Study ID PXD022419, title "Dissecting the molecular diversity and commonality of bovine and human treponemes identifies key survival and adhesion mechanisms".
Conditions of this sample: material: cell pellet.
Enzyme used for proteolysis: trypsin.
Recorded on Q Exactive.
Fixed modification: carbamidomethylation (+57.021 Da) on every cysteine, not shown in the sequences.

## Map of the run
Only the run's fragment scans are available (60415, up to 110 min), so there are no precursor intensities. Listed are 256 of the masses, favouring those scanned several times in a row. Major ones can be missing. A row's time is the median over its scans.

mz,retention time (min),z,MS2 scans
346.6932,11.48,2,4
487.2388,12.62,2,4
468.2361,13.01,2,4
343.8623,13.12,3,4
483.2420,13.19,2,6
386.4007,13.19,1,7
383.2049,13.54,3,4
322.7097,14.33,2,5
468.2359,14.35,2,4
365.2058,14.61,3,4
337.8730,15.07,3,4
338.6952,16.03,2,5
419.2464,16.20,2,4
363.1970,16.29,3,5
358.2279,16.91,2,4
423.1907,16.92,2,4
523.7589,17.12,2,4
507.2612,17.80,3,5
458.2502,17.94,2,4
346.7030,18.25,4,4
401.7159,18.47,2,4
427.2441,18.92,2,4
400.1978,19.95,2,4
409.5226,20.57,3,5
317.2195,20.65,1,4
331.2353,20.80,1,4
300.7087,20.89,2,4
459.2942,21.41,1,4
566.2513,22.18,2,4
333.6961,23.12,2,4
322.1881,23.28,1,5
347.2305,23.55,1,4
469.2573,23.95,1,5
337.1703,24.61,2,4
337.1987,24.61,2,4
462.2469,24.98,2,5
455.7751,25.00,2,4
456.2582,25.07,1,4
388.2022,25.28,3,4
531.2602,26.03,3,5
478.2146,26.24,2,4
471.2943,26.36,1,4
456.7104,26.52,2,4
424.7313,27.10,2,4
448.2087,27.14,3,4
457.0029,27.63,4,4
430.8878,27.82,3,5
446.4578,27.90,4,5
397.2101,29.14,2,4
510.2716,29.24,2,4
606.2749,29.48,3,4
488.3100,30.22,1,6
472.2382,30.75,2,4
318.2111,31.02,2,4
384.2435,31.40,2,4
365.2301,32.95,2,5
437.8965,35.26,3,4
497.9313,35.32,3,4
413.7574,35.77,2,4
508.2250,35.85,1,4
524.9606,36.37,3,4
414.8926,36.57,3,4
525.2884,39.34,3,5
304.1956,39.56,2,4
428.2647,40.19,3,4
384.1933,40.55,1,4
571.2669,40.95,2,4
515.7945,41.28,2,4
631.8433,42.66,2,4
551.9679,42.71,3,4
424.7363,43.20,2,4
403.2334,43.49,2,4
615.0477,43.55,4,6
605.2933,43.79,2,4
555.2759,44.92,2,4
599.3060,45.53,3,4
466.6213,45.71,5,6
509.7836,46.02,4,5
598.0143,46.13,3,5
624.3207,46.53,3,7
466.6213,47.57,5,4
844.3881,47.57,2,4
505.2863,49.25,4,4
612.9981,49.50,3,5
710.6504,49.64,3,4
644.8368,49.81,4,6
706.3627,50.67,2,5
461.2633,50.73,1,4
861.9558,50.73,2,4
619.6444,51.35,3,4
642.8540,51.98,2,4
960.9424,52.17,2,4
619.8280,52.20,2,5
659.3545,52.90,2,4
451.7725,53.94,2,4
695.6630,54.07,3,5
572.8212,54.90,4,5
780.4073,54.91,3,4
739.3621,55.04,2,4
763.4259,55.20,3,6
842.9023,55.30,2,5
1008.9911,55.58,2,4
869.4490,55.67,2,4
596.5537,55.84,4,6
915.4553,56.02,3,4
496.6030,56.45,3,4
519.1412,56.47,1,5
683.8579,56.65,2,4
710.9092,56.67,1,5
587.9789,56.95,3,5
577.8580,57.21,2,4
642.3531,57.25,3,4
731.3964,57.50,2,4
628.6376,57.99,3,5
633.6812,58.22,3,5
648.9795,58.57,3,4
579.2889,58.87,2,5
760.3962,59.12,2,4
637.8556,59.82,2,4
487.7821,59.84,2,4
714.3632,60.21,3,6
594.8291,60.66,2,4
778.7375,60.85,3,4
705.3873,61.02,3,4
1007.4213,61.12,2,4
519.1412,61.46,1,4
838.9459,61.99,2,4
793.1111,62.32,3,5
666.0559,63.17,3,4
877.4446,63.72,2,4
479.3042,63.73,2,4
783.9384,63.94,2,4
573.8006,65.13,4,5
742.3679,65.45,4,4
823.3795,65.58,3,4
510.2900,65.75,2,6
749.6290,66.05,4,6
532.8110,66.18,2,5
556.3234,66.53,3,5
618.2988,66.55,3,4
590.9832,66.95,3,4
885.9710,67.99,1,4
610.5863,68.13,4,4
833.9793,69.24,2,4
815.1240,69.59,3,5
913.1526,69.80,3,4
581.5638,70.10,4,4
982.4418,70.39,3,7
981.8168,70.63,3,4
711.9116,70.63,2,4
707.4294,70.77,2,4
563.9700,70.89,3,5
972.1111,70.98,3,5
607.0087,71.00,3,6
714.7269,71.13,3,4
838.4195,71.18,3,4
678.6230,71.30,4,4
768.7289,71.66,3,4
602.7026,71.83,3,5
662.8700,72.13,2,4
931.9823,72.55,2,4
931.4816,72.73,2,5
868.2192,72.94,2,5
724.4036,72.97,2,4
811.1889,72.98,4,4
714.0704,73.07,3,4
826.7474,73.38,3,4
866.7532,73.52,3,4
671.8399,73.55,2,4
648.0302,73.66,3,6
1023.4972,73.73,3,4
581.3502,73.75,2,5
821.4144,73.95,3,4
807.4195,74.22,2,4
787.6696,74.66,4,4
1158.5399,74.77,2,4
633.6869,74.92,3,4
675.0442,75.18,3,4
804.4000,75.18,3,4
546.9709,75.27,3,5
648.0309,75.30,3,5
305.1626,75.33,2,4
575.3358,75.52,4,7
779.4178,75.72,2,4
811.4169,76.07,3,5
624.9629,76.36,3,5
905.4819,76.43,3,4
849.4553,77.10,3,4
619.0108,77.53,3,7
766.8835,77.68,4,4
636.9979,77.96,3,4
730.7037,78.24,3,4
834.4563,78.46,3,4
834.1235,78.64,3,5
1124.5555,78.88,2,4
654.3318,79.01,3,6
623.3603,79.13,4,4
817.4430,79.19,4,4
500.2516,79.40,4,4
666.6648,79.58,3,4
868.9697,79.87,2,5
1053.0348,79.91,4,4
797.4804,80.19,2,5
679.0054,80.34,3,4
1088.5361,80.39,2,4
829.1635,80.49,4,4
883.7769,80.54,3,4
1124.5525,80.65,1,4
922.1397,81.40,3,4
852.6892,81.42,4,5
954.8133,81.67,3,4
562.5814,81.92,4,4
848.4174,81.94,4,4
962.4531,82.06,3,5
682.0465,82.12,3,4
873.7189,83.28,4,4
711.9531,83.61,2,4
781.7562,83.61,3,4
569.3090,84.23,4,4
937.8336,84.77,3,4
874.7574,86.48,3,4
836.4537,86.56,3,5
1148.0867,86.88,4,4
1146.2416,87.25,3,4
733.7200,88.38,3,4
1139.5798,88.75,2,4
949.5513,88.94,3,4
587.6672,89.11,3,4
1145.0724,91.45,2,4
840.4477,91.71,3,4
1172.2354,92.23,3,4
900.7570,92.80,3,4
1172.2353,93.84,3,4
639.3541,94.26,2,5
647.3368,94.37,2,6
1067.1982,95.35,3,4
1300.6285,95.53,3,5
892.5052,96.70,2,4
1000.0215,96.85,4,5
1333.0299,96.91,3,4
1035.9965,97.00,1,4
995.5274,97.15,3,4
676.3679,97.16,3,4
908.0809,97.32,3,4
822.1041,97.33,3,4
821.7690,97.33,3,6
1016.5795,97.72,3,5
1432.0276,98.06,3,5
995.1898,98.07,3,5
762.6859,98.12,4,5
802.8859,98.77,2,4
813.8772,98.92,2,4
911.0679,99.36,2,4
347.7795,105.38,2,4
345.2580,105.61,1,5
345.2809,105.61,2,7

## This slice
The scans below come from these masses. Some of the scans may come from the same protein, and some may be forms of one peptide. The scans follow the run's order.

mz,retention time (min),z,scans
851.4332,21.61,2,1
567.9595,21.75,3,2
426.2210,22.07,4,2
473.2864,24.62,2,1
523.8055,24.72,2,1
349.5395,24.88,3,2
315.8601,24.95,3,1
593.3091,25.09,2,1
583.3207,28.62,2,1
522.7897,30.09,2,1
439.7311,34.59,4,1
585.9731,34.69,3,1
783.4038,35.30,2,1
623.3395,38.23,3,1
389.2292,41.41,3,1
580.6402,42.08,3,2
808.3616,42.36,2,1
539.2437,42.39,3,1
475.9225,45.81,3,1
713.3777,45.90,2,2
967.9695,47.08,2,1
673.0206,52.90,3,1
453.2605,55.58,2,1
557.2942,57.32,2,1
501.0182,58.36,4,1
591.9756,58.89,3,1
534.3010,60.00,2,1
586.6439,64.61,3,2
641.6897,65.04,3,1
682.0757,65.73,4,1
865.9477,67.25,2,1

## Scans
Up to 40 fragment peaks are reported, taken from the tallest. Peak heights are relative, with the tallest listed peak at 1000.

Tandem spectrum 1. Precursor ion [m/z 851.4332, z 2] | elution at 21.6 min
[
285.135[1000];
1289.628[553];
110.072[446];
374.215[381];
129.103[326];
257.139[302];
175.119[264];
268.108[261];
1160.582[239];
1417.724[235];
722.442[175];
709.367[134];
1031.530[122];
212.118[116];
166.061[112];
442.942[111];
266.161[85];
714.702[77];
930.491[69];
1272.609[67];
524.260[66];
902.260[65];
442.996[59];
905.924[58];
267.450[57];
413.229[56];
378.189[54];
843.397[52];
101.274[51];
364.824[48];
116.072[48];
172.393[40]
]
Rank 1: FHKEETAKELDAQR (0.99)
From: Phosphoglycerate kinase (pgk, A0A0B7GTT2, Treponema phagedenis)
Ions assigned: 175.119 (y1+) | 374.215 (y3+) | 930.491 (y8+) | 1031.530 (y9+) | 1160.582 (y10+) | 1289.628 (y11+) | 1417.724 (y12+) | 709.367 (y12++) | 285.135 (b2+) | 413.229 (b3+) | 843.397 (b7+) | 1272.609 (y11-NH3+) | 524.260 (b4-H2O+) | 257.139 (a2+) | 266.161 (internal HK) | 110.072 (imm(H))

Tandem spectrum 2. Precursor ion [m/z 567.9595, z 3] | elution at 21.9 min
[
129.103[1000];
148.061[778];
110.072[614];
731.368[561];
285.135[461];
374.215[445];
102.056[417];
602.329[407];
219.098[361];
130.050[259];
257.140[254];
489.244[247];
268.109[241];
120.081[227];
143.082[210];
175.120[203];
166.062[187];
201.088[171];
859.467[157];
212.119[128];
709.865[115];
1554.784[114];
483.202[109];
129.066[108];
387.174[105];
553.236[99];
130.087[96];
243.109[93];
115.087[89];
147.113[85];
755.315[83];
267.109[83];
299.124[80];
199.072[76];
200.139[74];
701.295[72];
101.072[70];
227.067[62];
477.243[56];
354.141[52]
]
Same neutral mass as scan 1, in a different charge state and at about the same time. The peaks in common include scan 1's b2+, y1+ and y3+.
Rank 1: FHKEETAKELDAQR (0.99)
From: Phosphoglycerate kinase (pgk, A0A0B7GTT2, Treponema phagedenis)
Ions assigned: 175.120 (y1+) | 374.215 (y3+) | 489.244 (y4+) | 602.329 (y5+) | 731.368 (y6+) | 859.467 (y7+) | 1554.784 (y13+) | 285.135 (b2+) | 477.243 (b8-H2O++) | 257.140 (a2+) | 200.139 (internal AK) | 101.072 (imm(Q)) | 102.056 (imm(E)) | 110.072 (imm(H)) | 120.081 (imm(F))

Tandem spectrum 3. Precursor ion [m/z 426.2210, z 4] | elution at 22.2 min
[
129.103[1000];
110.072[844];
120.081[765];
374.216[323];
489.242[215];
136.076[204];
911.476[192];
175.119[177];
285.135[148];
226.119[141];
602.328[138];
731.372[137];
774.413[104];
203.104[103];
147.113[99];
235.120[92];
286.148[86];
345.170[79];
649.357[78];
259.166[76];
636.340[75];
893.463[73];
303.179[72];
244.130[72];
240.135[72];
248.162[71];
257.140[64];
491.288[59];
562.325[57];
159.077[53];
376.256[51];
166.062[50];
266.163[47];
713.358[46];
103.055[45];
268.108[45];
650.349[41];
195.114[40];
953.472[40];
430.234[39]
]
The same neutral mass as scan 2, in a different charge state and at about the same time. Recurring here: scan 2's b2+, y1+, y3+, y4+, y5+ and y6+.
Rank 1: FHKEETAKELDAQR (0.99)
From: Phosphoglycerate kinase (pgk, A0A0B7GTT2, Treponema phagedenis)
Ions assigned: 175.119 (y1+) | 303.179 (y2+) | 374.216 (y3+) | 489.242 (y4+) | 602.328 (y5+) | 731.372 (y6+) | 430.234 (y7++) | 285.135 (b2+) | 286.148 (y2-NH3+) | 713.358 (y6-H2O+) | 257.140 (a2+) | 266.163 (internal HK) | 110.072 (imm(H)) | 120.081 (imm(F))

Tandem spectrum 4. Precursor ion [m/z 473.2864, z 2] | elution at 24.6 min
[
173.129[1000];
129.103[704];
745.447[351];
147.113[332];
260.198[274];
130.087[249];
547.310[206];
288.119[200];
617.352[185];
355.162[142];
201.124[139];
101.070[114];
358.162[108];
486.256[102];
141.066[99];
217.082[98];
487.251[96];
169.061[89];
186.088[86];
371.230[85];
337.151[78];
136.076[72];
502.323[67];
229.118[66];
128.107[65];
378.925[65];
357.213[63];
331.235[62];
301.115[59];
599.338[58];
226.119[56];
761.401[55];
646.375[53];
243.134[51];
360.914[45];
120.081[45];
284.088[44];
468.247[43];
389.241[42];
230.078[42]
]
Rank 1: TVKDIELK (0.99)
From: Phosphoglycerate kinase (pgk, A0A0B7GTT2, Treponema phagedenis)
Ions assigned: 147.113 (y1+) | 260.198 (y2+) | 389.241 (y3+) | 502.323 (y4+) | 617.352 (y5+) | 745.447 (y6+) | 201.124 (b2+) | 129.103 (y1-H2O+) | 130.087 (y1-NH3+) | 371.230 (y3-H2O+) | 599.338 (y5-H2O+) | 173.129 (a2+) | 229.118 (internal DI) | 243.134 (internal IE) | 357.213 (internal KDI) | 358.162 (internal DIE) | 486.256 (internal KDIE)
Probable second peptide in the scan: ANDVSEAIK (2+), giving 186.088 (b2+) | 301.115 (b3+) | 331.235 (y3+) | 547.310 (y5+) | 646.375 (y6+) | 761.401 (y7+)

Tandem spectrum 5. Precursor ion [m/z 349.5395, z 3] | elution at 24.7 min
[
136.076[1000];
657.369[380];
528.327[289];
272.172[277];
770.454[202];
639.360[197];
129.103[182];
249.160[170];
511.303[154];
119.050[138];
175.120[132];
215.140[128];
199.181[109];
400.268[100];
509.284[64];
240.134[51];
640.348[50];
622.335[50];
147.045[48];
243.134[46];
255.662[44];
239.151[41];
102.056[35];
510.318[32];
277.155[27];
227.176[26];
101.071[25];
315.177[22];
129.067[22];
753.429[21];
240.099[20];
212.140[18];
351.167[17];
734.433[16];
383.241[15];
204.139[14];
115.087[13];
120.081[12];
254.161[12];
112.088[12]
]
Rank 1: YILEQKPR (0.99)
From: Phosphoglycerate kinase (pgk, A0A0B7GTT2, Treponema phagedenis)
Ions assigned: 175.120 (y1+) | 272.172 (y2+) | 400.268 (y3+) | 528.327 (y4+) | 657.369 (y5+) | 770.454 (y6+) | 277.155 (b2+) | 254.161 (y2-H2O+) | 383.241 (y3-NH3+) | 510.318 (y4-H2O+) | 511.303 (y4-NH3+) | 639.360 (y5-H2O+) | 640.348 (y5-NH3+) | 753.429 (y6-NH3+) | 249.160 (a2+) | 199.181 (internal IL-CO) | 215.140 (internal LE-CO) | 227.176 (internal IL) | 243.134 (internal LE) | 101.071 (imm(Q)) | 102.056 (imm(E)) | 112.088 (imm(R-NH3)) | 136.076 (imm(Y))

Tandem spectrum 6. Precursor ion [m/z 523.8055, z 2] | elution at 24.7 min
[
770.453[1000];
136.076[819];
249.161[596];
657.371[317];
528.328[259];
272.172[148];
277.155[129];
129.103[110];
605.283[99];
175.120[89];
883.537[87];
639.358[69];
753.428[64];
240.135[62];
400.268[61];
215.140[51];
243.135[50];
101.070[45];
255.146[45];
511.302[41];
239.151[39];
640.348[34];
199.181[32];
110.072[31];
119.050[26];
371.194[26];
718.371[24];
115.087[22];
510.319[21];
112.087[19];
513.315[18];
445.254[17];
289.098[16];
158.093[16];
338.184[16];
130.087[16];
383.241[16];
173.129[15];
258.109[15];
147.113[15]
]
The same neutral mass as scan 5, at another charge and at about the same time. The peaks in common include that scan's b2+, y1+, y2+, y3+, y4+, y5+ and y6+.
Rank 1: YILEQKPR (0.99)
From: Phosphoglycerate kinase (pgk, A0A0B7GTT2, Treponema phagedenis)
Ions assigned: 175.120 (y1+) | 272.172 (y2+) | 400.268 (y3+) | 528.328 (y4+) | 657.371 (y5+) | 770.453 (y6+) | 883.537 (y7+) | 277.155 (b2+) | 158.093 (y1-NH3+) | 255.146 (y2-NH3+) | 383.241 (y3-NH3+) | 510.319 (y4-H2O+) | 511.302 (y4-NH3+) | 639.358 (y5-H2O+) | 640.348 (y5-NH3+) | 753.428 (y6-NH3+) | 249.161 (a2+) | 215.140 (internal LE-CO) | 243.135 (internal LE) | 258.109 (internal EQ) | 371.194 (internal LEQ) | 101.070 (imm(Q)) | 112.087 (imm(R-NH3)) | 136.076 (imm(Y))
Probable second peptide in the scan: TVHAEQNAICQAAR (3+), giving 338.184 (b3+) | 445.254 (y4+) | 605.283 (y5+) | 718.371 (y6+)

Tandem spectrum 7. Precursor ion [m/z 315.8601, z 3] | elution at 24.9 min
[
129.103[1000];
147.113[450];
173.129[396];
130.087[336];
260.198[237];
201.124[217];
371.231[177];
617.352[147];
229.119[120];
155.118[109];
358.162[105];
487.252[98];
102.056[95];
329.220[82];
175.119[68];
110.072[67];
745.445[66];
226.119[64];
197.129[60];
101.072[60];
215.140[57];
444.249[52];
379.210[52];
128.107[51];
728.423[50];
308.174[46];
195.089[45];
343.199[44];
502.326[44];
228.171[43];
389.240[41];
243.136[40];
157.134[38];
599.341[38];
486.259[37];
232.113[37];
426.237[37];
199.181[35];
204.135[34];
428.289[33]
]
The same neutral mass as scan 4, at another charge and at about the same time. Recurring here: that scan's b2+, y1+, y2+, y3+, y4+, y5+ and y6+.
Rank 1: TVKDIELK (0.99)
From: Phosphoglycerate kinase (pgk, A0A0B7GTT2, Treponema phagedenis)
Ions assigned: 147.113 (y1+) | 260.198 (y2+) | 389.240 (y3+) | 502.326 (y4+) | 617.352 (y5+) | 745.445 (y6+) | 201.124 (b2+) | 329.220 (b3+) | 444.249 (b4+) | 129.103 (y1-H2O+) | 130.087 (y1-NH3+) | 371.231 (y3-H2O+) | 599.341 (y5-H2O+) | 728.423 (y6-NH3+) | 426.237 (b4-H2O+) | 173.129 (a2+) | 215.140 (internal IE-CO) | 228.171 (internal VK) | 229.119 (internal DI) | 243.136 (internal IE) | 343.199 (internal VKD) | 358.162 (internal DIE) | 486.259 (internal KDIE) | 102.056 (imm(E))

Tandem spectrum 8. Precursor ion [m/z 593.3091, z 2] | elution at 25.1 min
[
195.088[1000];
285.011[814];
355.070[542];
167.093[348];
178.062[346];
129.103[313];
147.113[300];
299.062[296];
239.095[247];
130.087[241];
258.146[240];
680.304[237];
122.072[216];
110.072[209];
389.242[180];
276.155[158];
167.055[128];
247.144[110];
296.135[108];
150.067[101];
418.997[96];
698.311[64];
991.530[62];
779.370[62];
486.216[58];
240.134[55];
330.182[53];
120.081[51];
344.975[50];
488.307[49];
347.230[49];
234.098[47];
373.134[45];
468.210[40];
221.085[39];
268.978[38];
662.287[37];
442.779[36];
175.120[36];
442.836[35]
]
Rank 1: GHTSDSIVLEK (0.99)
From: Putative xanthine dehydrogenase accessory factor (FUT82_13425, A0A0B7GRS8, Treponema phagedenis)
Ions assigned: 147.113 (y1+) | 276.155 (y2+) | 389.242 (y3+) | 488.307 (y4+) | 991.530 (y9+) | 195.088 (b2+) | 296.135 (b3+) | 698.311 (b7+) | 129.103 (y1-H2O+) | 130.087 (y1-NH3+) | 258.146 (y2-H2O+) | 680.304 (b7-H2O+) | 779.370 (b8-H2O+) | 167.093 (a2+) | 110.072 (imm(H))

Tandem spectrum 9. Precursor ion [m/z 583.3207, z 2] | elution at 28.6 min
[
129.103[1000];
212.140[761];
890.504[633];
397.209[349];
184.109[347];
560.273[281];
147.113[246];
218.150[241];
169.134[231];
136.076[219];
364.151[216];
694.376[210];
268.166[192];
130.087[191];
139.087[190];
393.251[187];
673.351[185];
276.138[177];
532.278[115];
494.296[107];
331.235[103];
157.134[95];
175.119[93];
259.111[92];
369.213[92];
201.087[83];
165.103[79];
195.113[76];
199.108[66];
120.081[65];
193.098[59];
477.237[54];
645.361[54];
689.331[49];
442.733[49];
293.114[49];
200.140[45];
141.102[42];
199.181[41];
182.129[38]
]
Rank 1: M[Oxidation]KPVAEYLAK (0.99)
From: Phosphoglycerate kinase (pgk, A0A0B7GTT2, Treponema phagedenis)
Ions assigned: 147.113 (y1+) | 218.150 (y2+) | 331.235 (y3+) | 494.296 (y4+) | 694.376 (y6+) | 890.504 (y8+) | 276.138 (b2+) | 129.103 (y1-H2O+) | 130.087 (y1-NH3+) | 200.140 (y2-H2O+) | 212.140 (b2-CH4SO+) | 259.111 (b2-NH3+) | 268.166 (internal PVA) | 364.151 (internal AEY) | 397.209 (internal PVAE) | 477.237 (internal AEYL) | 560.273 (internal PVAEY) | 136.076 (imm(Y))

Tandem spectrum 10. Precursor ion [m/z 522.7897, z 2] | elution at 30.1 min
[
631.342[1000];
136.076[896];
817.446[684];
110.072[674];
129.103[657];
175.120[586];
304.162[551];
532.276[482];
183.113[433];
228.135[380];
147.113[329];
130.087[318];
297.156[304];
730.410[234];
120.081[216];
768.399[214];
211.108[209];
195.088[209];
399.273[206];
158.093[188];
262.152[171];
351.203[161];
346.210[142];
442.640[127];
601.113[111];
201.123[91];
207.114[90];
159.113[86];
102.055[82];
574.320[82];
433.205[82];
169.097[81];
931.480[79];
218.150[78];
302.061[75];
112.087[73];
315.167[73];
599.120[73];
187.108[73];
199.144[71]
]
Rank 1: LNSVVVEER (0.99)
From: Putative xanthine dehydrogenase accessory factor (FUT82_13425, A0A0B7GRS8, Treponema phagedenis)
Ions assigned: 175.120 (y1+) | 304.162 (y2+) | 433.205 (y3+) | 532.276 (y4+) | 631.342 (y5+) | 730.410 (y6+) | 817.446 (y7+) | 931.480 (y8+) | 228.135 (b2+) | 315.167 (b3+) | 158.093 (y1-NH3+) | 211.108 (b2-NH3+) | 297.156 (b3-H2O+) | 159.113 (internal SV-CO) | 169.097 (internal SV-H2O) | 187.108 (internal SV) | 199.144 (internal VV) | 102.055 (imm(E)) | 112.087 (imm(R-NH3))

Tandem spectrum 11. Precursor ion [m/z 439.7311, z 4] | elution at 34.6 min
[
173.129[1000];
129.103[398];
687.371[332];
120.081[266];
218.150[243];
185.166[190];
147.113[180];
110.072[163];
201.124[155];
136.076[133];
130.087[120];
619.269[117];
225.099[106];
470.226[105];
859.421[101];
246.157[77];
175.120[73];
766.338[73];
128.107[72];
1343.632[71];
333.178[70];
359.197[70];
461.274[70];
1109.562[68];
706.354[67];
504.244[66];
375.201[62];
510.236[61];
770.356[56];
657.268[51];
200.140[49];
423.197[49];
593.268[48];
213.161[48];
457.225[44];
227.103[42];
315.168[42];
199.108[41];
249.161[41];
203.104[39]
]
Rank 1: SLVLM[Oxidation]SHLGDPEKDAK (0.99)
From: Phosphoglycerate kinase (pgk, A0A0B7GTT2, Treponema phagedenis)
Ions assigned: 147.113 (y1+) | 218.150 (y2+) | 333.178 (y3+) | 461.274 (y4+) | 687.371 (y6+) | 859.421 (y8+) | 1109.562 (y10+) | 1343.632 (y12+) | 201.124 (b2+) | 129.103 (y1-H2O+) | 130.087 (y1-NH3+) | 200.140 (y2-H2O+) | 315.168 (y3-H2O+) | 173.129 (a2+) | 185.166 (internal LV-CO) | 199.108 (internal PE-CO) | 213.161 (internal LV) | 225.099 (internal SH) | 227.103 (internal PE) | 470.226 (internal DPEK) | 110.072 (imm(H))

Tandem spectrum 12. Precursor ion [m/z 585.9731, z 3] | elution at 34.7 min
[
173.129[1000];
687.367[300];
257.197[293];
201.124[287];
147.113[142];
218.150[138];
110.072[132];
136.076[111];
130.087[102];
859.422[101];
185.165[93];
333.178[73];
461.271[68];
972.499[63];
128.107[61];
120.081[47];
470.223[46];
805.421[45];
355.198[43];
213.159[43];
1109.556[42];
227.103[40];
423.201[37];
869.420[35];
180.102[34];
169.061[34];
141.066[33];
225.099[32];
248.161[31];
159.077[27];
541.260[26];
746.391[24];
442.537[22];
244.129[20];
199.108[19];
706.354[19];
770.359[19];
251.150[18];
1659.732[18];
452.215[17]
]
Same neutral mass as scan 11, in a different charge state and at about the same time. The peaks in common include that scan's b2+, y1+, y2+, y3+, y4+, y6+, y8+ and y10+.
Rank 1: SLVLM[Oxidation]SHLGDPEKDAK (0.99)
From: Phosphoglycerate kinase (pgk, A0A0B7GTT2, Treponema phagedenis)
Ions assigned: 147.113 (y1+) | 218.150 (y2+) | 333.178 (y3+) | 461.271 (y4+) | 687.367 (y6+) | 859.422 (y8+) | 972.499 (y9+) | 1109.556 (y10+) | 201.124 (b2+) | 130.087 (y1-NH3+) | 173.129 (a2+) | 185.165 (internal LV-CO) | 199.108 (internal PE-CO) | 213.159 (internal LV) | 225.099 (internal SH) | 227.103 (internal PE) | 244.129 (internal KD) | 251.150 (internal HL) | 355.198 (internal PEK) | 423.201 (internal HLGD) | 470.223 (internal DPEK) | 541.260 (internal PEKDA) | 110.072 (imm(H))

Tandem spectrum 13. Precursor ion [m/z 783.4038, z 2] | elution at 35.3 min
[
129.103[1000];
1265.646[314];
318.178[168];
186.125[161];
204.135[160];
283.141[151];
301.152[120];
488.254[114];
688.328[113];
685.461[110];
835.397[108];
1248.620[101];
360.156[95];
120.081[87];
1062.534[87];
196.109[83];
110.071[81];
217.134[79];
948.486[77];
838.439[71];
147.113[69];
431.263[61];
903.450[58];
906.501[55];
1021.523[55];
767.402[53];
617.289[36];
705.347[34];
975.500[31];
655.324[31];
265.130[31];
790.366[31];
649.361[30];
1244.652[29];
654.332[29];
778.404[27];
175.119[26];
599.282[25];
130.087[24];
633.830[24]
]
Rank 1: DGKPFDKEAFINGK (0.99)
From: Phosphoglycerate kinase (pgk, A0A0B7GTT2, Treponema phagedenis)
Ions assigned: 147.113 (y1+) | 204.135 (y2+) | 318.178 (y3+) | 431.263 (y4+) | 649.361 (y6+) | 778.404 (y7+) | 906.501 (y8+) | 1021.523 (y9+) | 1265.646 (y11+) | 301.152 (b3+) | 1248.620 (b11+) | 129.103 (y1-H2O+) | 130.087 (y1-NH3+) | 186.125 (y2-H2O+) | 283.141 (b3-H2O+) | 360.156 (internal PFD) | 617.289 (internal PFDKE) | 688.328 (internal PFDKEA) | 120.081 (imm(F))
Probable second peptide in the scan: SAPSYSHASFASISR (2+), giving 175.119 (y1+) | 767.402 (y7+) | 838.439 (y8+) | 975.500 (y9+) | 1062.534 (y10+)

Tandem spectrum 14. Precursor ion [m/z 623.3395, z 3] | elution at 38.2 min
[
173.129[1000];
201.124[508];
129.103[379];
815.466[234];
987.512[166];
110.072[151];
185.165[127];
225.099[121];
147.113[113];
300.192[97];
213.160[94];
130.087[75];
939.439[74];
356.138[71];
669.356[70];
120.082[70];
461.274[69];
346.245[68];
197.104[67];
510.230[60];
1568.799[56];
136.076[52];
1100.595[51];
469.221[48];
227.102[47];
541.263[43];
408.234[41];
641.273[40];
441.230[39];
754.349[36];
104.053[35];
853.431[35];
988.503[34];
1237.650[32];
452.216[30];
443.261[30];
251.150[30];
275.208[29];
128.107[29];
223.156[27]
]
Rank 1: SLVLMSHLGDPEKDAKK (0.99)
From: Phosphoglycerate kinase (pgk, A0A0B7GTT2, Treponema phagedenis)
Ions assigned: 147.113 (y1+) | 275.208 (y2+) | 346.245 (y3+) | 461.274 (y4+) | 815.466 (y7+) | 408.234 (y7++) | 987.512 (y9+) | 1100.595 (y10+) | 1237.650 (y11+) | 1568.799 (y14+) | 201.124 (b2+) | 300.192 (b3+) | 129.103 (y1-H2O+) | 130.087 (y1-NH3+) | 443.261 (y4-H2O+) | 173.129 (a2+) | 185.165 (internal LV-CO) | 197.104 (internal SH-CO) | 213.160 (internal LV) | 223.156 (internal HL-CO) | 225.099 (internal SH) | 227.102 (internal PE) | 251.150 (internal HL) | 356.138 (internal MSH) | 469.221 (internal LMSH) | 541.263 (internal PEKDA) | 669.356 (internal PEKDAK) | 104.053 (imm(M)) | 110.072 (imm(H))

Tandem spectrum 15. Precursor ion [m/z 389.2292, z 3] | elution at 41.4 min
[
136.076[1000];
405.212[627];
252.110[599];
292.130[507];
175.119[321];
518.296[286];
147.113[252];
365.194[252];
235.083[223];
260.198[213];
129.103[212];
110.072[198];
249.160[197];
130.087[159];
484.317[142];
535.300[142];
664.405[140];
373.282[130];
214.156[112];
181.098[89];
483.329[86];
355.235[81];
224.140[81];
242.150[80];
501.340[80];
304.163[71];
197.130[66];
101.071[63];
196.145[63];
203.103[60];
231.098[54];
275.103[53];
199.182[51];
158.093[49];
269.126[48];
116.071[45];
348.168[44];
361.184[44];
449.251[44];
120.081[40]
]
Rank 1: NHLIGIITER (0.99)
From: CBS domain protein (FUT82_10770, A0A0B7H1T4, Treponema phagedenis)
Ions assigned: 175.119 (y1+) | 304.163 (y2+) | 405.212 (y3+) | 518.296 (y4+) | 252.110 (b2+) | 365.194 (b3+) | 535.300 (b5+) | 158.093 (y1-NH3+) | 235.083 (b2-NH3+) | 348.168 (b3-NH3+) | 203.103 (internal TE-CO) | 231.098 (internal TE) | 110.072 (imm(H))

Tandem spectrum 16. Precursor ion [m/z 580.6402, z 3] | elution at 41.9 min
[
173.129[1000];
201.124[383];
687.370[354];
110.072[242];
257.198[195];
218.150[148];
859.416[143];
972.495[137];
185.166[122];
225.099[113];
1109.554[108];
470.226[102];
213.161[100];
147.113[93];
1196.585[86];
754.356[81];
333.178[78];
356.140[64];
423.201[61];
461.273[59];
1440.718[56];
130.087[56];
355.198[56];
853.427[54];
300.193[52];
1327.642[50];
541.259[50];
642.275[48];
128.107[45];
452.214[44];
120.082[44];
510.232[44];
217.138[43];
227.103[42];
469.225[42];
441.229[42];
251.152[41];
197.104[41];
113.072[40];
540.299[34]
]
Compared with scan 11, this peptide measures about 16.00 Da lighter. Recurring here: that scan's b2+, y1+, y2+, y3+, y4+, y6+, y8+ and y10+. Shifted by that mass: that scan's y12+ to 1327.642.
Rank 1: SLVLMSHLGDPEKDAK (0.99)
From: Phosphoglycerate kinase (pgk, A0A0B7GTT2, Treponema phagedenis)
Ions assigned: 147.113 (y1+) | 218.150 (y2+) | 333.178 (y3+) | 461.273 (y4+) | 687.370 (y6+) | 859.416 (y8+) | 972.495 (y9+) | 1109.554 (y10+) | 1196.585 (y11+) | 1327.642 (y12+) | 1440.718 (y13+) | 201.124 (b2+) | 300.193 (b3+) | 130.087 (y1-NH3+) | 173.129 (a2+) | 185.166 (internal LV-CO) | 197.104 (internal SH-CO) | 213.161 (internal LV) | 225.099 (internal SH) | 227.103 (internal PE) | 251.152 (internal HL) | 355.198 (internal PEK) | 356.140 (internal MSH) | 423.201 (internal HLGD) | 469.225 (internal LMSH) | 470.226 (internal DPEK) | 110.072 (imm(H))

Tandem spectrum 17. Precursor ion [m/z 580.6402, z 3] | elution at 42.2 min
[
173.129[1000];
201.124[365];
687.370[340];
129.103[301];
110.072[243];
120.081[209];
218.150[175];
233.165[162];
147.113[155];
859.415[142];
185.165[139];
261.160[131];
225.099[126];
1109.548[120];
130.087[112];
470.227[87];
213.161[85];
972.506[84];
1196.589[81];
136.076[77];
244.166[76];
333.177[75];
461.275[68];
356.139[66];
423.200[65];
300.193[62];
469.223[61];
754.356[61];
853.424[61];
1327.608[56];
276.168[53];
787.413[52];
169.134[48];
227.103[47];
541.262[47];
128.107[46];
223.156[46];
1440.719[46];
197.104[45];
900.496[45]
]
Same precursor as scan 16 and at about the same time. Shared peaks include that scan's y3+, y4+, y6+, y8+, y9+, y10+, y11+ and y13+.
Rank 1: SLVLMSHLGDPEKDAK (0.99)
From: Phosphoglycerate kinase (pgk, A0A0B7GTT2, Treponema phagedenis)
Ions assigned: 147.113 (y1+) | 218.150 (y2+) | 333.177 (y3+) | 461.275 (y4+) | 687.370 (y6+) | 859.415 (y8+) | 972.506 (y9+) | 1109.548 (y10+) | 1196.589 (y11+) | 1440.719 (y13+) | 201.124 (b2+) | 300.193 (b3+) | 129.103 (y1-H2O+) | 130.087 (y1-NH3+) | 173.129 (a2+) | 185.165 (internal LV-CO) | 197.104 (internal SH-CO) | 213.161 (internal LV) | 225.099 (internal SH) | 227.103 (internal PE) | 356.139 (internal MSH) | 423.200 (internal HLGD) | 469.223 (internal LMSH) | 470.227 (internal DPEK) | 541.262 (internal PEKDA) | 110.072 (imm(H))

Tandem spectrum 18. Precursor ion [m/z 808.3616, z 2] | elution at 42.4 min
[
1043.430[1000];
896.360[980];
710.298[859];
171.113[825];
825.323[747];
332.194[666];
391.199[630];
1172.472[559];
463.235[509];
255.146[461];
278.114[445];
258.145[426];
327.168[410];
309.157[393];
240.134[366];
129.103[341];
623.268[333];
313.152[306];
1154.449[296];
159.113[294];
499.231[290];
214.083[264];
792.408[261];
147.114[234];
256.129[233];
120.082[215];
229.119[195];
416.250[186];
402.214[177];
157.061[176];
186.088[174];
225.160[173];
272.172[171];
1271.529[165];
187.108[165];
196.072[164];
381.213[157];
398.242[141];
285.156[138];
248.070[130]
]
Rank 1: LGSSVEFADSCMGQK (0.99)
From: Phosphoglycerate kinase (pgk, A0A0B7GTT2, Treponema phagedenis)
Ions assigned: 147.114 (y1+) | 332.194 (y3+) | 463.235 (y4+) | 623.268 (y5+) | 710.298 (y6+) | 825.323 (y7+) | 896.360 (y8+) | 1043.430 (y9+) | 1172.472 (y10+) | 171.113 (b2+) | 258.145 (b3+) | 129.103 (y1-H2O+) | 240.134 (b3-H2O+) | 327.168 (b4-H2O+) | 159.113 (internal SV-CO) | 186.088 (internal GQ) | 187.108 (internal SV) | 229.119 (internal VE) | 248.070 (internal SC) | 120.082 (imm(F))

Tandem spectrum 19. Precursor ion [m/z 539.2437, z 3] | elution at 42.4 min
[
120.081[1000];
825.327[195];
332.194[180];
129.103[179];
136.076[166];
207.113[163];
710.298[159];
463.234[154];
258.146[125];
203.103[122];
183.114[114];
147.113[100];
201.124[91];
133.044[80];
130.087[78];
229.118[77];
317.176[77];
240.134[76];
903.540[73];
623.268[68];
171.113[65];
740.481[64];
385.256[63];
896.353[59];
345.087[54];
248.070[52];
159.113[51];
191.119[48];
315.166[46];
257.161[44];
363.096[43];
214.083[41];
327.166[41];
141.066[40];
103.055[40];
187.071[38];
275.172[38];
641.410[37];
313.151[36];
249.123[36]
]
Same neutral mass as scan 18, in a different charge state and at about the same time. Recurring here: that scan's b2+, b3+, y1+, y3+, y4+, y5+, y6+ and y7+.
Rank 1: LGSSVEFADSCMGQK (0.99)
From: Phosphoglycerate kinase (pgk, A0A0B7GTT2, Treponema phagedenis)
Ions assigned: 147.113 (y1+) | 275.172 (y2+) | 332.194 (y3+) | 463.234 (y4+) | 623.268 (y5+) | 710.298 (y6+) | 825.327 (y7+) | 171.113 (b2+) | 258.146 (b3+) | 129.103 (y1-H2O+) | 130.087 (y1-NH3+) | 257.161 (y2-H2O+) | 315.166 (y3-NH3+) | 240.134 (b3-H2O+) | 327.166 (b4-H2O+) | 187.071 (internal AD) | 201.124 (internal VE-CO) | 229.118 (internal VE) | 248.070 (internal SC) | 345.087 (internal DSC-H2O) | 363.096 (internal DSC) | 120.081 (imm(F)) | 133.044 (imm(C(cam)))

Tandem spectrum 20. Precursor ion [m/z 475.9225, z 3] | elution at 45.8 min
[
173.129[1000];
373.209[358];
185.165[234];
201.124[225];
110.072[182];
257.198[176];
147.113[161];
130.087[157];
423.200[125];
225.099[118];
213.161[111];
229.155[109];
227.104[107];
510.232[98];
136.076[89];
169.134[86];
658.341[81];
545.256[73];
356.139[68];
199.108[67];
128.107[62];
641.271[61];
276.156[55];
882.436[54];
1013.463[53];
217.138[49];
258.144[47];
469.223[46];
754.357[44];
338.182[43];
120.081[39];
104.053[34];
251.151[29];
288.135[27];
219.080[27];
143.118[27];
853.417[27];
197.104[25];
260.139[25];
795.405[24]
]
Relative to scan 16, this peptide measures about 314.15 Da lighter. Shared peaks include scan 16's b2+ and y1+. Moved by the same mass: scan 16's y6+ to 373.209 (y3+ here), y8+ to 545.256 (y5+ here), y9+ to 658.341 (y6+ here), y10+ to 795.405 (y7+ here), y11+ to 882.436 (y8+ here).
Rank 1: SLVLMSHLGDPEK (0.99)
From: Phosphoglycerate kinase (pgk, A0A0B7GTT2, Treponema phagedenis)
Ions assigned: 147.113 (y1+) | 276.156 (y2+) | 373.209 (y3+) | 545.256 (y5+) | 658.341 (y6+) | 795.405 (y7+) | 882.436 (y8+) | 201.124 (b2+) | 130.087 (y1-NH3+) | 258.144 (y2-H2O+) | 173.129 (a2+) | 185.165 (internal LV-CO) | 197.104 (internal SH-CO) | 199.108 (internal PE-CO) | 213.161 (internal LV) | 219.080 (internal MS) | 225.099 (internal SH) | 227.104 (internal PE) | 251.151 (internal HL) | 338.182 (internal SHL) | 356.139 (internal MSH) | 423.200 (internal HLGD) | 469.223 (internal LMSH) | 104.053 (imm(M)) | 110.072 (imm(H))

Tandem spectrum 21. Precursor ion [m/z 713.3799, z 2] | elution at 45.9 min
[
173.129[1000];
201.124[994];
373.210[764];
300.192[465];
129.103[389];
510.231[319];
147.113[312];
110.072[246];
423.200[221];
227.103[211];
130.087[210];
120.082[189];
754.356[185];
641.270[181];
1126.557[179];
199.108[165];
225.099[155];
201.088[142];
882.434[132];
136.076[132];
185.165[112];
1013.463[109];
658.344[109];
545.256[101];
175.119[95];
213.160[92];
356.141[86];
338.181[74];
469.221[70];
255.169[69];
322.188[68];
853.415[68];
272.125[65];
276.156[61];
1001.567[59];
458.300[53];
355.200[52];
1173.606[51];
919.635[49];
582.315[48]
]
Same neutral mass as scan 20, in a different charge state and at about the same time. The peaks in common include that scan's b2+, y1+, y2+, y3+, y5+, y6+ and y8+.
Rank 1: SLVLMSHLGDPEK (0.99)
From: Phosphoglycerate kinase (pgk, A0A0B7GTT2, Treponema phagedenis)
Ions assigned: 147.113 (y1+) | 276.156 (y2+) | 373.210 (y3+) | 545.256 (y5+) | 658.344 (y6+) | 882.434 (y8+) | 1013.463 (y9+) | 1126.557 (y10+) | 201.124 (b2+) | 300.192 (b3+) | 129.103 (y1-H2O+) | 130.087 (y1-NH3+) | 355.200 (y3-H2O+) | 173.129 (a2+) | 185.165 (internal LV-CO) | 199.108 (internal PE-CO) | 213.160 (internal LV) | 225.099 (internal SH) | 227.103 (internal PE) | 338.181 (internal SHL) | 356.141 (internal MSH) | 423.200 (internal HLGD) | 469.221 (internal LMSH) | 110.072 (imm(H))

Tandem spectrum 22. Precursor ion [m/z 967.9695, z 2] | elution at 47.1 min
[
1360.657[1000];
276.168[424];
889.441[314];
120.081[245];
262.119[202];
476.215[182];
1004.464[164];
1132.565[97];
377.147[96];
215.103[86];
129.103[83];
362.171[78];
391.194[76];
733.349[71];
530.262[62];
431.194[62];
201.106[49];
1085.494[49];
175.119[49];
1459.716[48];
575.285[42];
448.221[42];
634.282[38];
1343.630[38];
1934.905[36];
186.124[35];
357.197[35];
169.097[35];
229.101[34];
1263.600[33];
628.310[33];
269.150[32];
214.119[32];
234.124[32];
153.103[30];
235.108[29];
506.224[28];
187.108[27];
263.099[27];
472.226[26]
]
Rank 1: VDFNVPMKDGVVQDDTR (0.99)
From: Phosphoglycerate kinase (pgk, A0A0B7GTT2, Treponema phagedenis)
Ions assigned: 175.119 (y1+) | 276.168 (y2+) | 391.194 (y3+) | 506.224 (y4+) | 634.282 (y5+) | 733.349 (y6+) | 889.441 (y8+) | 1004.464 (y9+) | 1132.565 (y10+) | 1263.600 (y11+) | 1360.657 (y12+) | 1459.716 (y13+) | 215.103 (b2+) | 362.171 (b3+) | 476.215 (b4+) | 575.285 (b5+) | 1343.630 (y12-NH3+) | 187.108 (a2+) | 448.221 (a4+) | 186.124 (internal NV-CO) | 201.106 (internal PM-CO) | 214.119 (internal NV) | 229.101 (internal PM) | 234.124 (internal FN-CO) | 262.119 (internal FN) | 357.197 (internal PMK) | 377.147 (internal DFN) | 472.226 (internal PMKD) | 628.310 (internal PMKDGV) | 120.081 (imm(F))

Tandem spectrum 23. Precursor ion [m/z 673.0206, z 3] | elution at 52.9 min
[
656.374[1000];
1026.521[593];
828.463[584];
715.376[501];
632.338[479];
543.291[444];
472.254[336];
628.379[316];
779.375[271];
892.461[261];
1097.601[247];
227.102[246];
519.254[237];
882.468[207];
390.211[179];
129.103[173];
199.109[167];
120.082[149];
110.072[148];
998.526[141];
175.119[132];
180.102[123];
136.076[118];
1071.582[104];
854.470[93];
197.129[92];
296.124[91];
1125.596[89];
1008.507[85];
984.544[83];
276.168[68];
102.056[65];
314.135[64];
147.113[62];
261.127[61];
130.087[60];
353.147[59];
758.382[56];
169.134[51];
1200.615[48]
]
Rank 1: SRIDALPESGVLM[Oxidation]LENTR (0.99)
From: Phosphoglycerate kinase (pgk, A0A0B7GTT2, Treponema phagedenis)
Ions assigned: 175.119 (y1+) | 276.168 (y2+) | 390.211 (y3+) | 519.254 (y4+) | 632.338 (y5+) | 779.375 (y6+) | 892.461 (y7+) | 472.254 (b4+) | 543.291 (b5+) | 656.374 (b6+) | 882.468 (b8+) | 1026.521 (b10+) | 1125.596 (b11+) | 715.376 (y6-CH4SO+) | 828.463 (y7-CH4SO+) | 1071.582 (y10-CH4SO+) | 1008.507 (b10-H2O+) | 628.379 (a6+) | 998.526 (a10+) | 1097.601 (a11+) | 199.109 (internal PE-CO) | 227.102 (internal PE) | 261.127 (internal LM[Oxidation]) | 296.124 (internal PES-H2O) | 314.135 (internal PES) | 102.056 (imm(E))

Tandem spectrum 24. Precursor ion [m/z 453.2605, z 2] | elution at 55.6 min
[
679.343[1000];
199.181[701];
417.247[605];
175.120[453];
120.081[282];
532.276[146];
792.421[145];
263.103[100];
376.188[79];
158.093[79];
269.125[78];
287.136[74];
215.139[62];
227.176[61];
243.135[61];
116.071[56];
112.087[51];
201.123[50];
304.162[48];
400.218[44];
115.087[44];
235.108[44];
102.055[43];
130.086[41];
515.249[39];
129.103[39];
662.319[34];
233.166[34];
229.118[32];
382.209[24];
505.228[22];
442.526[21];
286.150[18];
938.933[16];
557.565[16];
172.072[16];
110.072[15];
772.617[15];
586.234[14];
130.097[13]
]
Rank 1: LIFDLER (0.99)
From: Putative xanthine dehydrogenase accessory factor (FUT82_13425, A0A0B7GRS8, Treponema phagedenis)
Ions assigned: 175.120 (y1+) | 304.162 (y2+) | 417.247 (y3+) | 532.276 (y4+) | 679.343 (y5+) | 792.421 (y6+) | 227.176 (b2+) | 158.093 (y1-NH3+) | 286.150 (y2-H2O+) | 287.136 (y2-NH3+) | 400.218 (y3-NH3+) | 515.249 (y4-NH3+) | 662.319 (y5-NH3+) | 199.181 (a2+) | 201.123 (internal DL-CO) | 215.139 (internal LE-CO) | 229.118 (internal DL) | 235.108 (internal FD-CO) | 243.135 (internal LE) | 263.103 (internal FD) | 376.188 (internal IFD) | 505.228 (internal FDLE) | 102.055 (imm(E)) | 112.087 (imm(R-NH3)) | 120.081 (imm(F))

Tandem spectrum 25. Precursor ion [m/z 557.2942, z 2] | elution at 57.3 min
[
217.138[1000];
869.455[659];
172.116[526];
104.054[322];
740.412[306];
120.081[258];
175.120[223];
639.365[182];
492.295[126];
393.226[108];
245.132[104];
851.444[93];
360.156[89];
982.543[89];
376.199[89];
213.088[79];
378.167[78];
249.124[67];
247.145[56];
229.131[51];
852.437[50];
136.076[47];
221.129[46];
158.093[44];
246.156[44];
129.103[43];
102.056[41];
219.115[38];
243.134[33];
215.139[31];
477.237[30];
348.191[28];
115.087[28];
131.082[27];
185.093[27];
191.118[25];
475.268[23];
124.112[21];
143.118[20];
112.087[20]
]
Rank 1: MIETFVFAR (0.99)
From: Putative xanthine dehydrogenase accessory factor (FUT82_13425, A0A0B7GRS8, Treponema phagedenis)
Ions assigned: 175.120 (y1+) | 246.156 (y2+) | 393.226 (y3+) | 492.295 (y4+) | 639.365 (y5+) | 740.412 (y6+) | 869.455 (y7+) | 982.543 (y8+) | 245.132 (b2+) | 158.093 (y1-NH3+) | 229.131 (y2-NH3+) | 376.199 (y3-NH3+) | 475.268 (y4-NH3+) | 851.444 (y7-H2O+) | 852.437 (y7-NH3+) | 217.138 (a2+) | 191.118 (internal FA-CO) | 215.139 (internal IE-CO) | 219.115 (internal FA) | 221.129 (internal TF-CO) | 243.134 (internal IE) | 247.145 (internal FV) | 249.124 (internal TF) | 348.191 (internal TFV) | 360.156 (internal ETF-H2O) | 378.167 (internal ETF) | 477.237 (internal ETFV) | 102.056 (imm(E)) | 104.054 (imm(M)) | 112.087 (imm(R-NH3)) | 120.081 (imm(F))

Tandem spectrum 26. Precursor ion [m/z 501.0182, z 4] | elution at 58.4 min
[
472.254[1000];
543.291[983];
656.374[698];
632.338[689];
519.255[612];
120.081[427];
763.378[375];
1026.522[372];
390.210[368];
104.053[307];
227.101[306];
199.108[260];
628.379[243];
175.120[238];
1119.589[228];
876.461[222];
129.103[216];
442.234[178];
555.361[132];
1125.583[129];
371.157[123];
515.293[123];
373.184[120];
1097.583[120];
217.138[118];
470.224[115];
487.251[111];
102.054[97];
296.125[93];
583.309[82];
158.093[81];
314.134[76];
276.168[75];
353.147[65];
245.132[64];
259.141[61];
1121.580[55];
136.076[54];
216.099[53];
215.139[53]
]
Compared with scan 23, this peptide measures about 16.00 Da lighter. Recurring here: that scan's b6+, b10+, b11+, y1+, y2+, y3+, y4+ and y5+. Moved by the same mass: that scan's y6+ to 763.378, y7+ to 876.461.
Rank 1: SRIDALPESGVLMLENTR (0.99)
From: Phosphoglycerate kinase (pgk, A0A0B7GTT2, Treponema phagedenis)
Ions assigned: 175.120 (y1+) | 276.168 (y2+) | 390.210 (y3+) | 519.255 (y4+) | 632.338 (y5+) | 763.378 (y6+) | 876.461 (y7+) | 1119.589 (y10+) | 472.254 (b4+) | 543.291 (b5+) | 656.374 (b6+) | 1026.522 (b10+) | 1125.583 (b11+) | 158.093 (y1-NH3+) | 259.141 (y2-NH3+) | 373.184 (y3-NH3+) | 515.293 (a5+) | 628.379 (a6+) | 216.099 (internal NT) | 217.138 (internal LM-CO) | 245.132 (internal LM) | 296.125 (internal PES-H2O) | 314.134 (internal PES) | 371.157 (internal PESG) | 470.224 (internal PESGV) | 583.309 (internal PESGVL) | 102.054 (imm(E)) | 104.053 (imm(M))

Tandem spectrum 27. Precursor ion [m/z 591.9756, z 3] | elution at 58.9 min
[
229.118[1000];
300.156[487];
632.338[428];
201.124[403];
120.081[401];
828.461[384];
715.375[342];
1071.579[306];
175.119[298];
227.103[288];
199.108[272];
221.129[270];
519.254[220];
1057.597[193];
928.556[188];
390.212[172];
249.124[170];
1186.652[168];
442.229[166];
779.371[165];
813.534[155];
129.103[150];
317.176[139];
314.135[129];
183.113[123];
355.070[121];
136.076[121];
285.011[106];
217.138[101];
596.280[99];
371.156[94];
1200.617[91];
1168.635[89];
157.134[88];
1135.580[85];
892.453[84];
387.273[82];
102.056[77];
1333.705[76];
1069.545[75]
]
Compared with scan 23, this peptide measures about 243.13 Da lighter. The peaks in common include that scan's y1+, y3+, y4+, y5+, y6+ and y7+. Shifted by that mass: scan 23's b4+ to 229.118 (b2+ here), b5+ to 300.156 (b3+ here).
Rank 1: IDALPESGVLM[Oxidation]LENTR (0.99)
From: Phosphoglycerate kinase (pgk, A0A0B7GTT2, Treponema phagedenis)
Ions assigned: 175.119 (y1+) | 390.212 (y3+) | 519.254 (y4+) | 632.338 (y5+) | 779.371 (y6+) | 892.453 (y7+) | 1135.580 (y10+) | 229.118 (b2+) | 300.156 (b3+) | 715.375 (y6-CH4SO+) | 828.461 (y7-CH4SO+) | 1071.579 (y10-CH4SO+) | 1200.617 (y11-CH4SO+) | 201.124 (a2+) | 314.135 (internal PES) | 371.156 (internal PESG) | 102.056 (imm(E))
Probable second peptide in the scan: IDITFEEDANKLIVR (3+), giving 387.273 (y3+) | 813.534 (y7+) | 928.556 (y8+) | 1057.597 (y9+) | 1186.652 (y10+)

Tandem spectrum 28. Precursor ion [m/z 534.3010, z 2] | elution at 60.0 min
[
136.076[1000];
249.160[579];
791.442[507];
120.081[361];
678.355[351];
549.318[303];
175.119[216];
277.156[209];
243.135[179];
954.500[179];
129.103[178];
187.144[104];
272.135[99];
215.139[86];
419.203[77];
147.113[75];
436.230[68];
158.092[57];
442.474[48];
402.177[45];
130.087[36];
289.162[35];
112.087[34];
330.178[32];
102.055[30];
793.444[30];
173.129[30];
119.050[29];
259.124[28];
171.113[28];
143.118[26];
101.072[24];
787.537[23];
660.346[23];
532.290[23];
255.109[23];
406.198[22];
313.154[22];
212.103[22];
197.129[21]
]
Rank 1: IYLEIFNR (0.99)
From: Putative xanthine dehydrogenase accessory factor (FUT82_13425, A0A0B7GRS8, Treponema phagedenis)
Ions assigned: 175.119 (y1+) | 289.162 (y2+) | 436.230 (y3+) | 549.318 (y4+) | 678.355 (y5+) | 791.442 (y6+) | 954.500 (y7+) | 277.156 (b2+) | 158.092 (y1-NH3+) | 272.135 (y2-NH3+) | 419.203 (y3-NH3+) | 532.290 (y4-NH3+) | 660.346 (y5-H2O+) | 249.160 (a2+) | 215.139 (internal LE-CO) | 243.135 (internal LE) | 406.198 (internal YLE) | 102.055 (imm(E)) | 112.087 (imm(R-NH3)) | 120.081 (imm(F)) | 136.076 (imm(Y))

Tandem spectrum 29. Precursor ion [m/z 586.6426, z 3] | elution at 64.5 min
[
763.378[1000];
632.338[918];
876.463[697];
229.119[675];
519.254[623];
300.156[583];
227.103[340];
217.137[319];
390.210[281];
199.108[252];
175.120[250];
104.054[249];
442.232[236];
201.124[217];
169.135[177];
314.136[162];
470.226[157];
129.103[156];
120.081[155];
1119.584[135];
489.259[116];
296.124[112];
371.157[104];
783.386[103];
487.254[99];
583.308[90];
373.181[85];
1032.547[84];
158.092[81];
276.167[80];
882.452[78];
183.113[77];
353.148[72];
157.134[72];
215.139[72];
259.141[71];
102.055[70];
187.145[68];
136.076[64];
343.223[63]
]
Against scan 27, the neutral mass is about 16.00 Da lighter. Shared peaks include that scan's b2+, b3+, y1+, y3+, y4+ and y5+. Moved by the same mass: that scan's y6+ to 763.378, y7+ to 876.463, y10+ to 1119.584.
Rank 1: IDALPESGVLMLENTR (0.99)
From: Phosphoglycerate kinase (pgk, A0A0B7GTT2, Treponema phagedenis)
Ions assigned: 175.120 (y1+) | 276.167 (y2+) | 390.210 (y3+) | 519.254 (y4+) | 632.338 (y5+) | 763.378 (y6+) | 876.463 (y7+) | 1032.547 (y9+) | 1119.584 (y10+) | 229.119 (b2+) | 300.156 (b3+) | 783.386 (b8+) | 882.452 (b9+) | 158.092 (y1-NH3+) | 259.141 (y2-NH3+) | 373.181 (y3-NH3+) | 201.124 (a2+) | 199.108 (internal PE-CO) | 227.103 (internal PE) | 296.124 (internal PES-H2O) | 314.136 (internal PES) | 371.157 (internal PESG) | 470.226 (internal PESGV) | 583.308 (internal PESGVL) | 102.055 (imm(E)) | 104.054 (imm(M))

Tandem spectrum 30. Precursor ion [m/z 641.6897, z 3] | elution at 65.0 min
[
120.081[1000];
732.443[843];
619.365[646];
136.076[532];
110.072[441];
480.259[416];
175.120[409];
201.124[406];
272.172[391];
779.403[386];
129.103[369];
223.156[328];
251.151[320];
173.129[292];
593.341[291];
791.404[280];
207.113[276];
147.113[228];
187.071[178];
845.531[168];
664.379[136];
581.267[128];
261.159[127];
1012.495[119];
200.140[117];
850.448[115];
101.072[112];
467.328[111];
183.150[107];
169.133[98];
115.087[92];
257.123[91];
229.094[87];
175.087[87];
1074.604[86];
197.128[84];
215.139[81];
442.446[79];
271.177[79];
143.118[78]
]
Rank 1: HITAGIADAGGNIITMVIR (0.99)
From: CBS domain protein (FUT82_10770, A0A0B7H1T4, Treponema phagedenis)
Ions assigned: 175.120 (y1+) | 619.365 (y5+) | 732.443 (y6+) | 845.531 (y7+) | 251.151 (b2+) | 480.259 (b5+) | 593.341 (b6+) | 664.379 (b7+) | 779.403 (b8+) | 850.448 (b9+) | 271.177 (y2-NH3+) | 223.156 (a2+) | 187.071 (internal AD) | 197.128 (internal IT-H2O) | 215.139 (internal IT) | 229.094 (internal GGN) | 110.072 (imm(H))

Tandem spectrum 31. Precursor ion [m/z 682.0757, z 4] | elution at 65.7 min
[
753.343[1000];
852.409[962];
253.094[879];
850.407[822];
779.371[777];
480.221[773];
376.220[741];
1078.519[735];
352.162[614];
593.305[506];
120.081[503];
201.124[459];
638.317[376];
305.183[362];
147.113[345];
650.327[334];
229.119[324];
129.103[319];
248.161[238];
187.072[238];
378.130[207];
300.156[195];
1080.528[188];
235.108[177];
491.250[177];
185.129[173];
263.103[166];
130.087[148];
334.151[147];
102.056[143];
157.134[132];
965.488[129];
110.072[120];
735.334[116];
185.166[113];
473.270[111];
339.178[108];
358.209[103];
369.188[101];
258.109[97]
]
Rank 1: no reliable match
A peptide near this m/z would explain some peaks: DHVQLGEALDIVDFDAGTK (3+), giving 147.113 (y1+) | 248.161 (y2+) | 253.094 (b2+) | 305.183 (y3+) | 352.162 (b3+) | 376.220 (y4+) | 480.221 (b4+) | 593.305 (b5+) | 638.317 (y6+) | 650.327 (b6+) | 753.343 (y7+) | 779.371 (b7+) | 850.407 (b8+) | 852.409 (y8+) | 965.488 (y9+) | 1078.519 (b10+)

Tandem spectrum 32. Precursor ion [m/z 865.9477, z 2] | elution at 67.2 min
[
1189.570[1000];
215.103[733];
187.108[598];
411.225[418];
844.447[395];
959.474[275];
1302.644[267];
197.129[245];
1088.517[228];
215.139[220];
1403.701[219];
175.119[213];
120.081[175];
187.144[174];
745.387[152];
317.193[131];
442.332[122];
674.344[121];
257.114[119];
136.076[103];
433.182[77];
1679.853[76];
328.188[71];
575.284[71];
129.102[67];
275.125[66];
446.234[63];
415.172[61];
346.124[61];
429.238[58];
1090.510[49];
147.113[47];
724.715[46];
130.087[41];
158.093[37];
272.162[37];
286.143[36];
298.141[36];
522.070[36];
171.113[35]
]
Rank 1: DVITITEDVAVEEAAR (0.99)
From: CBS domain protein (FUT82_10770, A0A0B7H1T4, Treponema phagedenis)
Ions assigned: 175.119 (y1+) | 317.193 (y3+) | 446.234 (y4+) | 575.284 (y5+) | 674.344 (y6+) | 745.387 (y7+) | 844.447 (y8+) | 959.474 (y9+) | 1088.517 (y10+) | 1189.570 (y11+) | 1302.644 (y12+) | 1403.701 (y13+) | 215.103 (b2+) | 328.188 (b3+) | 429.238 (b4+) | 158.093 (y1-NH3+) | 411.225 (b4-H2O+) | 187.108 (a2+) | 171.113 (internal VA) | 187.144 (internal IT-CO) | 197.129 (internal IT-H2O) | 215.139 (internal IT) | 346.124 (internal TED)

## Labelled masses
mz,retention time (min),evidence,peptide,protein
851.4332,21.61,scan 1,FHKEETAKELDAQR,pgk
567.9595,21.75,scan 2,FHKEETAKELDAQR,pgk
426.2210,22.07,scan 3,FHKEETAKELDAQR,pgk
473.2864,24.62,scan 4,TVKDIELK,pgk
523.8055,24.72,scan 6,YILEQKPR,pgk
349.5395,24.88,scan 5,YILEQKPR,pgk
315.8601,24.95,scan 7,TVKDIELK,pgk
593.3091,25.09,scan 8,GHTSDSIVLEK,Putative xanthine dehydrogenase accessory factor (A0A0B7GRS8)
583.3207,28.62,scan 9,M[Oxidation]KPVAEYLAK,pgk
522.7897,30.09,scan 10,LNSVVVEER,Putative xanthine dehydrogenase accessory factor (A0A0B7GRS8)
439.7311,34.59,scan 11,SLVLM[Oxidation]SHLGDPEKDAK,pgk
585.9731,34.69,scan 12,SLVLM[Oxidation]SHLGDPEKDAK,pgk
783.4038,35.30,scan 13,DGKPFDKEAFINGK,pgk
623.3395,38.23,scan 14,SLVLMSHLGDPEKDAKK,pgk
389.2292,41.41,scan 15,NHLIGIITER,CBS domain protein (A0A0B7H1T4)
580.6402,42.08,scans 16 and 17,SLVLMSHLGDPEKDAK,pgk
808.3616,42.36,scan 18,LGSSVEFADSCMGQK,pgk
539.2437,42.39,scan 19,LGSSVEFADSCMGQK,pgk
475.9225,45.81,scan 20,SLVLMSHLGDPEK,pgk
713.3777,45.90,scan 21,SLVLMSHLGDPEK,pgk
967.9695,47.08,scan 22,VDFNVPMKDGVVQDDTR,pgk
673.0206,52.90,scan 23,SRIDALPESGVLM[Oxidation]LENTR,pgk
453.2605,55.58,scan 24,LIFDLER,Putative xanthine dehydrogenase accessory factor (A0A0B7GRS8)
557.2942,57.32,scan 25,MIETFVFAR,Putative xanthine dehydrogenase accessory factor (A0A0B7GRS8)
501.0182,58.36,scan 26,SRIDALPESGVLMLENTR,pgk
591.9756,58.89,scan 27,IDALPESGVLM[Oxidation]LENTR,pgk
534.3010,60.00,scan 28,IYLEIFNR,Putative xanthine dehydrogenase accessory factor (A0A0B7GRS8)
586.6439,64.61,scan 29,IDALPESGVLMLENTR,pgk
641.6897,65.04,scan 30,HITAGIADAGGNIITMVIR,CBS domain protein (A0A0B7H1T4)
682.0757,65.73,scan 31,unknown,-
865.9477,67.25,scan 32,DVITITEDVAVEEAAR,CBS domain protein (A0A0B7H1T4)

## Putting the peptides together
- Scans 1, 2, 3, 4, 5, 6, 7, 9, 11, 12, 13, 14, 16, 17, 18, 19, 20, 21, 22, 23, 26, 27 and 29: 12 peptides of Phosphoglycerate kinase (pgk, A0A0B7GTT2, Treponema phagedenis). These scans cover residues 4-11, 19-35, 45-69, 77-90, 93-102 and 104-150 of its 419 residues.
- Scans 8, 10, 24, 25 and 28: 5 peptides of Putative xanthine dehydrogenase accessory factor (FUT82_13425, A0A0B7GRS8, Treponema phagedenis). These scans cover residues 1-9, 108-115, 127-133, 186-194 and 233-243 of its 314 residues.
- Scans 15, 30 and 32: 3 peptides of CBS domain protein (FUT82_10770, A0A0B7H1T4, Treponema phagedenis). These scans cover residues 42-51, 85-100 and 157-175 of its 212 residues.